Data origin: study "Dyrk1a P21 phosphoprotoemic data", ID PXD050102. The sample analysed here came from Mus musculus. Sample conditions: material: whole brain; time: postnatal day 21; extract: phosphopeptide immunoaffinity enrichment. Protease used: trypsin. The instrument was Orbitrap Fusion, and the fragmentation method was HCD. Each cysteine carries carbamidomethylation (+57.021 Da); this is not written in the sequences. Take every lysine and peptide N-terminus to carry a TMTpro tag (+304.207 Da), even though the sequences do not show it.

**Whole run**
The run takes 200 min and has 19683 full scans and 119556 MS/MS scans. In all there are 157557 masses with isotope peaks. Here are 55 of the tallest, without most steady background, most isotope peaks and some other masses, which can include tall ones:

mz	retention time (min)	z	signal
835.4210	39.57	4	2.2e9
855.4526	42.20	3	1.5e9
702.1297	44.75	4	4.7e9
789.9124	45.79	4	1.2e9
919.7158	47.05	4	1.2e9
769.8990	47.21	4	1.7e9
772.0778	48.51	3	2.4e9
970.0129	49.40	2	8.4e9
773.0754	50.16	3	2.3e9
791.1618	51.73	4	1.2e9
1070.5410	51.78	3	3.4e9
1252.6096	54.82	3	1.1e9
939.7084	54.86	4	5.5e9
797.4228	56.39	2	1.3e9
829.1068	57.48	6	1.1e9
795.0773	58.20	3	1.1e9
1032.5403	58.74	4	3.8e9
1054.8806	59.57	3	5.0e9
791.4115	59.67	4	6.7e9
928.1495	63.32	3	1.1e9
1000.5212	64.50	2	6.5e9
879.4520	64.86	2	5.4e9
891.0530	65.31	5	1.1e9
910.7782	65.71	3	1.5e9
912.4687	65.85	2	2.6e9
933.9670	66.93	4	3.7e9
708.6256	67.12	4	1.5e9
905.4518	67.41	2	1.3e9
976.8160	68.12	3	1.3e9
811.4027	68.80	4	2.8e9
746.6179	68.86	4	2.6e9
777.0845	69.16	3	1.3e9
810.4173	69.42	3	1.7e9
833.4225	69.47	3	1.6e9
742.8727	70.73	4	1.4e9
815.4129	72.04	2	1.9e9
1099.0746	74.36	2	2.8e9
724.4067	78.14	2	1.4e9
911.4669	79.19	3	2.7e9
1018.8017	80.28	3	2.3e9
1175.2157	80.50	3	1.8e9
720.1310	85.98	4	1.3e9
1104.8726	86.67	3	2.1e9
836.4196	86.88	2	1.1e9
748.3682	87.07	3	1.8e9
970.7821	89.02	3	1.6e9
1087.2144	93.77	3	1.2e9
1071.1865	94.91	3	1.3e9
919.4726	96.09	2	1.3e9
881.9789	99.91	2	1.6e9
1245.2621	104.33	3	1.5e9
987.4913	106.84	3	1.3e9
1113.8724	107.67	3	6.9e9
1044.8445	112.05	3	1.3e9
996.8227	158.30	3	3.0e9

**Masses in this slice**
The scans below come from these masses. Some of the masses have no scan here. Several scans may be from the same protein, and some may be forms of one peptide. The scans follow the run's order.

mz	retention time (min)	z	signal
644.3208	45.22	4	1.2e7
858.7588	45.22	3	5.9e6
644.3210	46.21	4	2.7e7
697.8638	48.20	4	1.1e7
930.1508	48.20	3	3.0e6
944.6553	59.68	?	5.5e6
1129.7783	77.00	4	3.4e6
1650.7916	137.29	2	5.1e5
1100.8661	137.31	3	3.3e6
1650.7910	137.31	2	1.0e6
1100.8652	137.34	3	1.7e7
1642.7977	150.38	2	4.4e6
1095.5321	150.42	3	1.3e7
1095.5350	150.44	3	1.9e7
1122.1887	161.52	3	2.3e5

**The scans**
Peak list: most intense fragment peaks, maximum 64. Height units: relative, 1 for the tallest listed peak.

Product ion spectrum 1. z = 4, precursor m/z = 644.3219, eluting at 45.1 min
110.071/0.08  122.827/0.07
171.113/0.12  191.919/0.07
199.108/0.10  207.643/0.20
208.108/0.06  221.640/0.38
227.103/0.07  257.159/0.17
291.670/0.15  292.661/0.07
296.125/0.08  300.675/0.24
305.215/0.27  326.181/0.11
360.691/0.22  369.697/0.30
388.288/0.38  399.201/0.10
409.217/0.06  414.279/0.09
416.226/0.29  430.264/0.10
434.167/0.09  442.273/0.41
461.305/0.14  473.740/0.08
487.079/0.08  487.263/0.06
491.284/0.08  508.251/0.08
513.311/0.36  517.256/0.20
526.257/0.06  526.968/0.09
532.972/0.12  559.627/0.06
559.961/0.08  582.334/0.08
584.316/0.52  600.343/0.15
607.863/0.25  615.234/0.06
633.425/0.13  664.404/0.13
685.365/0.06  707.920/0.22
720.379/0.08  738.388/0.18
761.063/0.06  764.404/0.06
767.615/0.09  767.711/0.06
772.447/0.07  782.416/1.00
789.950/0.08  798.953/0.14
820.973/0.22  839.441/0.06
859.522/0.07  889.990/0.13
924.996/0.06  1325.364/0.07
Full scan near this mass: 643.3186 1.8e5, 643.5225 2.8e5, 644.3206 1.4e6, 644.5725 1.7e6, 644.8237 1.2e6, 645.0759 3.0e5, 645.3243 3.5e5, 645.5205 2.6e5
Fragment annotation:
ion	m/z
H immonium	110.071
PT-CO internal	171.113
PT internal	199.108
b1++	221.640
PE internal	227.103
b2++	257.159
b3-H2O++	291.670
y6++	292.661
b3++	300.675
whole tag	305.215
y4-NH3	399.201
a1	414.279
y4	416.226
b1	442.273
y5	487.263
b2	513.311
b3-H2O	582.334
y6	584.316
b3	600.343
y9++	607.863
b8-H2O++	615.234
SLK internal	633.425
y10++	664.404
y7	685.365
y11++	707.920
y8-H2O	764.404
y12++	772.447
y8	782.416
y13++	820.973
PESLK internal	859.522
Best match: HASS(ph)S(ph)PESLKPTPAPGSR, 90% / HAS(ph)SS(ph)PESLKPTPAPGSR, 5%
The doubt is over which residue is modified.

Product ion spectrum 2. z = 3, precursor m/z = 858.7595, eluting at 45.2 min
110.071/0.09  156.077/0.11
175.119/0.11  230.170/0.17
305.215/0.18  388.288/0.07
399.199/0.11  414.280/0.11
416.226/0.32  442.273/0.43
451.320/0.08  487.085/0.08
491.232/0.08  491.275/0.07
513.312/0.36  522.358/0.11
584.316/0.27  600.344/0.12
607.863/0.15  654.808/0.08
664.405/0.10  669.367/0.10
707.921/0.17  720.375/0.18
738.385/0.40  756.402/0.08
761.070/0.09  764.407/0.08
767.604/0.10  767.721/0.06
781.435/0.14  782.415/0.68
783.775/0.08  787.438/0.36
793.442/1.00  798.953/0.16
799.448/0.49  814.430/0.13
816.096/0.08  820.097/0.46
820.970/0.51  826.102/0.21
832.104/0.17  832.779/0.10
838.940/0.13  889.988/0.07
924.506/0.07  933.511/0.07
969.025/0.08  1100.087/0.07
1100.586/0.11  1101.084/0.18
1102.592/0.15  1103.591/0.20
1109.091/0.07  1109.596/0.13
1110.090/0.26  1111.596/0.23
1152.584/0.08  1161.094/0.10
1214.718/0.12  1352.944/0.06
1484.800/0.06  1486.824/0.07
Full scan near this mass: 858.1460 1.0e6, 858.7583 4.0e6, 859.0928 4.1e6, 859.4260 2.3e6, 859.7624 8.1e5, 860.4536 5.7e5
Same neutral mass as scan 1, at another charge and at about the same time. The peaks in common include that scan's b3, y4, y6, y8, y9++, y10++, y11++ and y13++.
Fragment annotation:
ion	m/z
H immonium	110.071
y1	175.119
whole tag	305.215
y4-NH3	399.199
a1	414.280
y4	416.226
b1	442.273
b2	513.312
y6	584.316
b3	600.344
y9++	607.863
y10++	664.405
b4-H3PO4	669.367
y11++	707.921
y8-H2O	764.407
y8	782.415
y13++	820.970
parent-H3PO4+++	826.102
y9	1214.718
Best match: HASS(ph)S(ph)PESLKPTPAPGSR, 95%

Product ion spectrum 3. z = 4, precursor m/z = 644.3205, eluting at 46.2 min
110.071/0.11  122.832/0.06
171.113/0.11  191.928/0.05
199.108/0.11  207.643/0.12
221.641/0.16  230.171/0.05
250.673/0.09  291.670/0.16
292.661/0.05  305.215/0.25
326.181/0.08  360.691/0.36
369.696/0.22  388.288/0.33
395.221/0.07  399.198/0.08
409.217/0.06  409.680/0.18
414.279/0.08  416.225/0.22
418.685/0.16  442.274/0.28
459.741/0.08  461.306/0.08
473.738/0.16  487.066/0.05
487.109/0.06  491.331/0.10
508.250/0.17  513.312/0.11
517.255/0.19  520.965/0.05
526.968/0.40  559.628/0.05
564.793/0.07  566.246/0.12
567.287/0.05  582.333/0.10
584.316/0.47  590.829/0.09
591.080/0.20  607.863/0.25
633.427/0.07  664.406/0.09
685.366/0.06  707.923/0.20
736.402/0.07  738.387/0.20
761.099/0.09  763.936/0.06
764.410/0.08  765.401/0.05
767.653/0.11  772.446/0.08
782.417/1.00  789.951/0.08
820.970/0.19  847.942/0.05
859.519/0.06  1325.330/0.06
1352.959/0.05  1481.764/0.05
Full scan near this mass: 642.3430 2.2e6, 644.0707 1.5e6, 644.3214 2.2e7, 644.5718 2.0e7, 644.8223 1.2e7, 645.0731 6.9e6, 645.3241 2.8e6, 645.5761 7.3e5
Same neutral mass as scan 2, at another charge. A modification may sit on another residue here, which would move the fragments between the two sites. Recurring here: scan 2's b2, y4, y6, y8, y9++, y10++, y11++ and y13++.
Fragment annotation:
ion	m/z
H immonium	110.071
PT-CO internal	171.113
PT internal	199.108
b1++	221.641
b3-H3PO4++	291.670
y6++	292.661
whole tag	305.215
y4-NH3	399.198
a1	414.279
y4	416.225
b5-H3PO4++	418.685
b1	442.274
b2	513.312
y6-NH3	567.287
b3-H3PO4	582.333
y6	584.316
y9++	607.863
SLK internal	633.427
y10++	664.406
y7	685.366
y11++	707.923
y12-NH3++	763.936
y8-H2O	764.410
y12++	772.446
y8	782.417
y13++	820.970
b10-H3PO4++	847.942
PESLK internal	859.519
Best match: HAS(ph)SS(ph)PESLKPTPAPGSR, 80% / HAS(ph)S(ph)SPESLKPTPAPGSR, 15%
The doubt is over which residue is modified.

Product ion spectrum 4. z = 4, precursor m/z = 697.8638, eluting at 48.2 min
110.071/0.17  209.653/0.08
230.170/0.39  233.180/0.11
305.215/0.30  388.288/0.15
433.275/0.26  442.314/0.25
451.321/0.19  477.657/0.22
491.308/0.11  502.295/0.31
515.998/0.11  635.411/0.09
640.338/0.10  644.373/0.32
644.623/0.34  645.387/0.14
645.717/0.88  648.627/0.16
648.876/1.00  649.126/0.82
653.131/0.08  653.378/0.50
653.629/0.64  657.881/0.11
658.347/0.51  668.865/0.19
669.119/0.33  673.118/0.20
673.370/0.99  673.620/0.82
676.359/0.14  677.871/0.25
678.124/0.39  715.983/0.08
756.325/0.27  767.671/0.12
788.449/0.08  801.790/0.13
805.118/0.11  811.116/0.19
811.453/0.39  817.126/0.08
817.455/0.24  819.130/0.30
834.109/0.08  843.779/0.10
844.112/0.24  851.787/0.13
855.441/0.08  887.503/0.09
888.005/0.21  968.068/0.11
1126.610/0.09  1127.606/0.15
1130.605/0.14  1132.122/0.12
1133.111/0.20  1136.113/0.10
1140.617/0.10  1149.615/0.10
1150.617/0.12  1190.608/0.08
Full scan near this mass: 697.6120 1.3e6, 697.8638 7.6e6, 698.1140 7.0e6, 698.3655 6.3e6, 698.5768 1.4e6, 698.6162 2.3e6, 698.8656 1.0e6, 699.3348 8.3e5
Fragment annotation:
ion	m/z
whole tag	305.215
b1	433.275
y2++	442.314
y1	451.321
y4+++	477.657
b2-H3PO4	502.295
y5+++	515.998
y8+++	645.717
parent-H3PO4++++	673.370
parent-H3PO4++++ isotope	673.620
y4++	715.983
b4-H3PO4	756.325
y8++	968.068
Best match: QS(ph)SS(ph)PYEDKDKK, 40% / QS(ph)SSPY(ph)EDKDKK, 25% / QS(ph)S(ph)SPYEDKDKK, 15% / QSS(ph)S(ph)PYEDKDKK, 5%
The doubt is over which residue is modified.

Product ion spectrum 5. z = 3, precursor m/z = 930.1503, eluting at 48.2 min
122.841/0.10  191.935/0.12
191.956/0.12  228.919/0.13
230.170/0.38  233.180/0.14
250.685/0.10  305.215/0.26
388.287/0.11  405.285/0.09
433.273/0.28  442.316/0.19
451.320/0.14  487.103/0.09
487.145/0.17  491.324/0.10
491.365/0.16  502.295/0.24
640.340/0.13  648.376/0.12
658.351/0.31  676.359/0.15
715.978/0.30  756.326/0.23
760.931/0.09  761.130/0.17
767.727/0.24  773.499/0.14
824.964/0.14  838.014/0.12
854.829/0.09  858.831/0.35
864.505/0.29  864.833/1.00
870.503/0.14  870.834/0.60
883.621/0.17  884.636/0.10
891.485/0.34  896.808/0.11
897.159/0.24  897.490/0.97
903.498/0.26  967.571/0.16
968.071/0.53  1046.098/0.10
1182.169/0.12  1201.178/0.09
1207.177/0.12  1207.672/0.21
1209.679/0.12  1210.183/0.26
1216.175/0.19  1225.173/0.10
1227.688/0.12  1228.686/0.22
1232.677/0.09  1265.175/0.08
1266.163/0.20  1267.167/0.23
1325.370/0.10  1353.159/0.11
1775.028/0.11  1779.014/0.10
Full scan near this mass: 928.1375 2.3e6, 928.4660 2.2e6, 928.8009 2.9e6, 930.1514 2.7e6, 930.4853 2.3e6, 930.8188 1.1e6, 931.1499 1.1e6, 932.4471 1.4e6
Fragment annotation:
ion	m/z
whole tag	305.215
b1	433.273
y2++	442.316
y1	451.320
b2-H3PO4	502.295
y4++	715.978
b4-H3PO4	756.326
y5++	773.499
y6++	838.014
y2	883.621
parent-H3PO4+++	897.490
y8++	968.071
y10-H3PO4++	1046.098
Best match: QS(ph)SS(ph)PYEDKDKK, 90%

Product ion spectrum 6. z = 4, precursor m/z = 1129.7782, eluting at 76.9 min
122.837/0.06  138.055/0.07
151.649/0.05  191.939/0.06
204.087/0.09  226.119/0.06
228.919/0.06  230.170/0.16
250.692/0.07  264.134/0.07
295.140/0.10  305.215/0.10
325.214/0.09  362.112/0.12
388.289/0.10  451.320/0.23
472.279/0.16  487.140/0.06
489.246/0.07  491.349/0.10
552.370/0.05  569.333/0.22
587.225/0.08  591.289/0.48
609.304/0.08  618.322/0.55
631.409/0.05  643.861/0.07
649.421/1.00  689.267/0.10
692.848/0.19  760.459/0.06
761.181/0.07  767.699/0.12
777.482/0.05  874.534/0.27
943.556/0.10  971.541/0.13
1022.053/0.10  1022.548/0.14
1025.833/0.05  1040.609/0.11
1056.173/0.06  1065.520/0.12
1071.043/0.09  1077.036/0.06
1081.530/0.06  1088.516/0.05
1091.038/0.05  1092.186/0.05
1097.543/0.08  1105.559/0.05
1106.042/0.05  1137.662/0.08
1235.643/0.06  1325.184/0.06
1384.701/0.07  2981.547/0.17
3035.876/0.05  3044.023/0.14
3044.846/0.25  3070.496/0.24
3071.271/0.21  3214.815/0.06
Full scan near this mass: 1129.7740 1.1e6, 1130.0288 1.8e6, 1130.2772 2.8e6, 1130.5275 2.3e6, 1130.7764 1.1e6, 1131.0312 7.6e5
Fragment annotation:
ion	m/z
PQ internal	226.119
whole tag	305.215
y3++	325.214
S(ph)PP internal	362.112
y1	451.320
y6-H3PO4++	472.279
y2	552.370
y8-H3PO4++	569.333
PPS(ph)PQ internal	587.225
b3-H3PO4	591.289
y8++	618.322
y3-H2O	631.409
y3	649.421
b3	689.267
b7-H3PO4++	692.848
y4-NH3	760.459
y4	777.482
y5	874.534
y6-H3PO4	943.556
b10-H3PO4++	1022.053
b10-H3PO4++ isotope	1022.548
y7-H3PO4	1040.609
b10++	1071.043
y8-H3PO4	1137.662
y8	1235.643
b7-H3PO4	1384.701
Best match: GCS(ph)PPKS(ph)PEKPPQSTSS(ph)ESCPPS(ph)PQPTK, 20% / GCS(ph)PPKS(ph)PEKPPQS(ph)TSSESCPPS(ph)PQPTK, 20% / GCS(ph)PPKS(ph)PEKPPQSTS(ph)SESCPPS(ph)PQPTK, 20% / GCS(ph)PPKS(ph)PEKPPQSTSSES(ph)CPPS(ph)PQPTK, 15%
The doubt is over which residue is modified.

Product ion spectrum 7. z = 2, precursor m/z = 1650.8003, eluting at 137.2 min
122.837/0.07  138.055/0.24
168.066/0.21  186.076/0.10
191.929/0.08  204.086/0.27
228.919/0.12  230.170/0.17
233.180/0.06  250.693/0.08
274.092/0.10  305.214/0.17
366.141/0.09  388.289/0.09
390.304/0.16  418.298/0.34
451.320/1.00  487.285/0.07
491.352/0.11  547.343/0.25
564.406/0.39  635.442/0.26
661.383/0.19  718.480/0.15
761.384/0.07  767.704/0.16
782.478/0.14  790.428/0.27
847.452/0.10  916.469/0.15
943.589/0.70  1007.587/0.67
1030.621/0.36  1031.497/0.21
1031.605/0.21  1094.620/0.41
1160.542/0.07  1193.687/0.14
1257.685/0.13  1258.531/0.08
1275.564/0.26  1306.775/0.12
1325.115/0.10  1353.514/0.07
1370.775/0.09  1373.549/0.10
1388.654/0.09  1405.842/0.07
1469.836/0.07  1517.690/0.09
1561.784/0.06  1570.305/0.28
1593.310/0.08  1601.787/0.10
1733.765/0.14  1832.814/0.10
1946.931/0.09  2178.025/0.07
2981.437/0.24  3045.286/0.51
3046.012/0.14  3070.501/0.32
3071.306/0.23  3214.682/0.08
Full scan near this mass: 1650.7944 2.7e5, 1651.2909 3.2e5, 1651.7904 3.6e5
Fragment annotation:
ion	m/z
whole tag	305.214
a1	390.304
b1	418.298
y1	451.320
b2	547.343
y2	564.406
y3	635.442
b3	661.383
y4-CH4SO	718.480
y4	782.478
b4	790.428
b5	847.452
b6-H3PO4	916.469
y6-CH4SO	943.589
y6	1007.587
y7-CH4SO	1030.621
b7-H3PO4	1031.497
y7	1094.620
b8-H3PO4	1160.542
y8-CH4SO	1193.687
y8	1257.685
b8	1258.531
b9-H3PO4	1275.564
y9-CH4SO	1306.775
y9	1370.775
b9	1373.549
b10-H3PO4	1388.654
y10-CH4SO	1405.842
y10	1469.836
b11-H3PO4	1517.690
parent-H3PO4++	1601.787
b13-H3PO4	1733.765
Best match: LENEGS(ph)DEDIETDVLYSPQM(ox)ALK, 99%

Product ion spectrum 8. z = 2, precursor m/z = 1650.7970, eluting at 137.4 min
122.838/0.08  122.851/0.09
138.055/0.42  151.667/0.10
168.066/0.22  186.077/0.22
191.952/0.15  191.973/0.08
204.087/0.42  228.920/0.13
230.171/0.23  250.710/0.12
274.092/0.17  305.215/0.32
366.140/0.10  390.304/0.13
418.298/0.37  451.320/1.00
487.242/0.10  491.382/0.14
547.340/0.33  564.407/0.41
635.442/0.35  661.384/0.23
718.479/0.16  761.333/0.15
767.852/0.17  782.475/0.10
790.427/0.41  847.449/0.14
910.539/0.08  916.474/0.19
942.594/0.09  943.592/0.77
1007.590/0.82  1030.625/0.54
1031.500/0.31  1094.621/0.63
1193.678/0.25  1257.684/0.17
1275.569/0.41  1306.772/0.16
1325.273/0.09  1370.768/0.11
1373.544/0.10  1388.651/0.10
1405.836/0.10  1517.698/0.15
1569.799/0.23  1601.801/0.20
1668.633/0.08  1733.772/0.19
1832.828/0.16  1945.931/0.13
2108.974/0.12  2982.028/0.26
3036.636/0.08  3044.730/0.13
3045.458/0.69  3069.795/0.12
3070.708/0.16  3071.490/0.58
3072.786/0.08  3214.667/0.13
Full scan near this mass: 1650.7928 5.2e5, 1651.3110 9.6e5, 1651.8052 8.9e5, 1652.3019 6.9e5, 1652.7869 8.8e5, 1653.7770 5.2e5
Same precursor as scan 7 and at about the same time. Recurring here: scan 7's y1, y2, y3, y4, y6, y7, y8 and y9.
Fragment annotation:
ion	m/z
whole tag	305.215
a1	390.304
b1	418.298
y1	451.320
b2	547.340
y2	564.407
y3	635.442
b3	661.384
y4-CH4SO	718.479
y4	782.475
b4	790.427
b5	847.449
y5	910.539
b6-H3PO4	916.474
y6-CH4SO	943.592
y6	1007.590
y7-CH4SO	1030.625
b7-H3PO4	1031.500
y7	1094.621
y8-CH4SO	1193.678
y8	1257.684
b9-H3PO4	1275.569
y9-CH4SO	1306.772
y9	1370.768
b9	1373.544
b10-H3PO4	1388.651
y10-CH4SO	1405.836
b11-H3PO4	1517.698
parent-H3PO4++	1601.801
b13-H3PO4	1733.772
b14-H3PO4	1832.828
b15-H3PO4	1945.931
b16-H3PO4	2108.974
Best match: LENEGS(ph)DEDIETDVLYSPQM(ox)ALK, 99%

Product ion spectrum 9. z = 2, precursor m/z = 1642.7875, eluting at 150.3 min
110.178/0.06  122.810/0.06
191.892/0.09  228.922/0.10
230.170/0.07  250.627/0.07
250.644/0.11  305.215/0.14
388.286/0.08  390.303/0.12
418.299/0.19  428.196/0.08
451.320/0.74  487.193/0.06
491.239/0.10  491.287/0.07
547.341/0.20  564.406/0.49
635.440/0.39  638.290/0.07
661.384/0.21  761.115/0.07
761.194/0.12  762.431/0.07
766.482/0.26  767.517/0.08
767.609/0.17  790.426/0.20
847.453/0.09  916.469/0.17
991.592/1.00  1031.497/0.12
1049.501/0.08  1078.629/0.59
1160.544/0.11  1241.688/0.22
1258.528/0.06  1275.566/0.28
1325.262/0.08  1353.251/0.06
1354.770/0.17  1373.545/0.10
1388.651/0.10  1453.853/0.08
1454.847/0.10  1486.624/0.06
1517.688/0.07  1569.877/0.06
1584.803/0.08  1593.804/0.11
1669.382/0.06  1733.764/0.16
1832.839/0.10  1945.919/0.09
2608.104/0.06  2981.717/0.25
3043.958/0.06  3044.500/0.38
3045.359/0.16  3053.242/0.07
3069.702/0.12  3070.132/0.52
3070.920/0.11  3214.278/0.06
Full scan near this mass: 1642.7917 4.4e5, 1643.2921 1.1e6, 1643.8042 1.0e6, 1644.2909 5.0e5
Compared with scan 8, this peptide measures about 16.02 Da lighter. Shared peaks include that scan's b2, b3, b4, b5, b9, y1, y2 and y3. Moved by the same mass: that scan's y6 to 991.592, y8 to 1241.688, y9 to 1354.770.
Fragment annotation:
ion	m/z
whole tag	305.215
a1	390.303
b1	418.299
PQMA internal	428.196
y1	451.320
b2	547.341
y2	564.406
y3	635.440
b3	661.384
a4	762.431
y4	766.482
b4	790.426
b5	847.453
b6-H3PO4	916.469
y6	991.592
b7-H3PO4	1031.497
y7	1078.629
b8-H3PO4	1160.544
y8	1241.688
b8	1258.528
b9-H3PO4	1275.566
y9	1354.770
b9	1373.545
b10-H3PO4	1388.651
y10	1453.853
y10 isotope	1454.847
b10	1486.624
b11-H3PO4	1517.688
parent-H3PO4++	1593.804
b13-H3PO4	1733.764
b14-H3PO4	1832.839
b15-H3PO4	1945.919
Best match: LENEGS(ph)DEDIETDVLYSPQMALK, 99%

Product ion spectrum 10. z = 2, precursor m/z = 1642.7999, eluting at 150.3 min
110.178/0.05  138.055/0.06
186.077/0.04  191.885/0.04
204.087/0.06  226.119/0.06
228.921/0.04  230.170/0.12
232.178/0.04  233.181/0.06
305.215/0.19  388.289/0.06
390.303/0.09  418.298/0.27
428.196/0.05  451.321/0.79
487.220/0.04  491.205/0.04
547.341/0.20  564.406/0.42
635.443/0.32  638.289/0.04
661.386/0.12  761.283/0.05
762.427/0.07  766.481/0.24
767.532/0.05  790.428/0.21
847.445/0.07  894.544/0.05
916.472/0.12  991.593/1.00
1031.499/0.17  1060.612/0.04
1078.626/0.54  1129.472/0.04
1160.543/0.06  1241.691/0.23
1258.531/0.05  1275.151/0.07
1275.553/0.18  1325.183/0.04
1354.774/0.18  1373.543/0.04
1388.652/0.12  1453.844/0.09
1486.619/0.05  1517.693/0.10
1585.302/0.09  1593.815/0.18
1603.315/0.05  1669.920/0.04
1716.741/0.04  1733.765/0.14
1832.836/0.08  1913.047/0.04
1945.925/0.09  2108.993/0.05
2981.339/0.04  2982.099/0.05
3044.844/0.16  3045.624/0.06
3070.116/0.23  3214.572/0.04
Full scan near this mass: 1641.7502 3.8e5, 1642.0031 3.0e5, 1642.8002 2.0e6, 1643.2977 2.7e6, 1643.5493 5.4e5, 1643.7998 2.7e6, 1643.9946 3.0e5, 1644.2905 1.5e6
The same precursor as scan 9 and at about the same time. The peaks in common include scan 9's y2, y3, y4, y6, y7, y8, y9 and y10.
Fragment annotation:
ion	m/z
PQ internal	226.119
whole tag	305.215
a1	390.303
b1	418.298
PQMA internal	428.196
y1	451.321
b2	547.341
y2	564.406
y3	635.443
b3	661.386
a4	762.427
y4	766.481
b4	790.428
b5	847.445
y5	894.544
b6-H3PO4	916.472
y6	991.593
b7-H3PO4	1031.499
y7-H2O	1060.612
y7	1078.626
b7	1129.472
b8-H3PO4	1160.543
y8	1241.691
y9	1354.774
b9	1373.543
b10-H3PO4	1388.652
y10	1453.844
b10	1486.619
b11-H3PO4	1517.693
parent-H3PO4++	1593.815
y12	1669.920
b13-H3PO4	1733.765
b14-H3PO4	1832.836
b15-H3PO4	1945.925
b16-H3PO4	2108.993
Best match: LENEGS(ph)DEDIETDVLYSPQMALK, 99%

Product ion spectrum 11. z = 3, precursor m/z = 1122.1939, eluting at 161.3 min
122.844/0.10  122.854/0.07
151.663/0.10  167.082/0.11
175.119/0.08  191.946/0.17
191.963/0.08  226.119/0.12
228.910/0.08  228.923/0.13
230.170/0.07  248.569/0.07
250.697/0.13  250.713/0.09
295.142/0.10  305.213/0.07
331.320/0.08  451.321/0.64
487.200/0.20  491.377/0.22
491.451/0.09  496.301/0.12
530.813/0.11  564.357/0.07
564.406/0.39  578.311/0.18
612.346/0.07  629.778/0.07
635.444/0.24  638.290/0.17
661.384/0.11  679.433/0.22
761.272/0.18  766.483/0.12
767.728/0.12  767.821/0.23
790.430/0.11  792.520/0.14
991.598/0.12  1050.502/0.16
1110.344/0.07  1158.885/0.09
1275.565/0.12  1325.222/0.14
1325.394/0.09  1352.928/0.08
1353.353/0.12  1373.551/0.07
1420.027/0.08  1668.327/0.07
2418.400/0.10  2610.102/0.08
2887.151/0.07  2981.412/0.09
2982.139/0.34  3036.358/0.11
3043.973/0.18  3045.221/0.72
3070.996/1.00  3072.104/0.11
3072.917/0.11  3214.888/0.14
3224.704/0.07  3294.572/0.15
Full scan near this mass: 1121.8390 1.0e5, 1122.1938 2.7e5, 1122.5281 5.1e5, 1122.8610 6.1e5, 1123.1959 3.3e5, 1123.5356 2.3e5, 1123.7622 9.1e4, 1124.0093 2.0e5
Relative to scan 10, this peptide measures about 79.97 Da heavier. Recurring here: scan 10's b3, b4, b9, y1, y2, y3, y4 and y6.
Fragment annotation:
ion	m/z
whole tag	305.213
y1	451.321
y6++	496.301
y7-H3PO4++	530.813
y2	564.406
y8-H3PO4++	612.346
y3	635.444
b3	661.384
y4	766.483
b4	790.430
y6	991.598
b9-H3PO4	1275.565
b9	1373.551
Best match: LENEGS(ph)DEDIETDVLYS(ph)PQMALK, 90%

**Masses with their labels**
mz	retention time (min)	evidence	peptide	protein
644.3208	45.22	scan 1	HASS(ph)S(ph)PESLKPTPAPGSR (site uncertain)	Srrm2
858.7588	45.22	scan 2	HASS(ph)S(ph)PESLKPTPAPGSR	Srrm2
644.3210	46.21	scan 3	HAS(ph)SS(ph)PESLKPTPAPGSR (site uncertain)	Srrm2
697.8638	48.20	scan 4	QS(ph)SS(ph)PYEDKDKK (site uncertain)	Srrm2
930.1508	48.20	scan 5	QS(ph)SS(ph)PYEDKDKK	Srrm2
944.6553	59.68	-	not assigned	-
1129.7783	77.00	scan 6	GCS(ph)PPKS(ph)PEKPPQSTSS(ph)ESCPPS(ph)PQPTK (only a guess)	Srrm2, if the peptide is right
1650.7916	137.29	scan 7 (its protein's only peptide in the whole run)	LENEGS(ph)DEDIETDVLYSPQM(ox)ALK	Oga (rests on one peptide)
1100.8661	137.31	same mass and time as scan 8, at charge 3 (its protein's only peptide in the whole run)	LENEGS(ph)DEDIETDVLYSPQM(ox)ALK	Oga (rests on one peptide)
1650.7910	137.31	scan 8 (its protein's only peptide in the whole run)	LENEGS(ph)DEDIETDVLYSPQM(ox)ALK	Oga (rests on one peptide)
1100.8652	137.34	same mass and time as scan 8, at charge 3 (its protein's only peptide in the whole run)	LENEGS(ph)DEDIETDVLYSPQM(ox)ALK	Oga (rests on one peptide)
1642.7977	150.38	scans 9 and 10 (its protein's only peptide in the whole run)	LENEGS(ph)DEDIETDVLYSPQMALK	Oga (rests on one peptide)
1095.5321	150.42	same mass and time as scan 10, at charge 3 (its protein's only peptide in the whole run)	LENEGS(ph)DEDIETDVLYSPQMALK	Oga (rests on one peptide)
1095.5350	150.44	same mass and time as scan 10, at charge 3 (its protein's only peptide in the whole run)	LENEGS(ph)DEDIETDVLYSPQMALK	Oga (rests on one peptide)
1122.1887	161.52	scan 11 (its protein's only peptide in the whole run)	LENEGS(ph)DEDIETDVLYS(ph)PQMALK	Oga (rests on one peptide)

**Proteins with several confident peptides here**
- Scans 1, 2, 3, 4 and 5: 2 peptides of Serine/arginine repetitive matrix protein 2 (Srrm2, Q8BTI8). These scans cover residues 330-341 and 431-448 of its 2703 residues. Scan 6 may belong here too.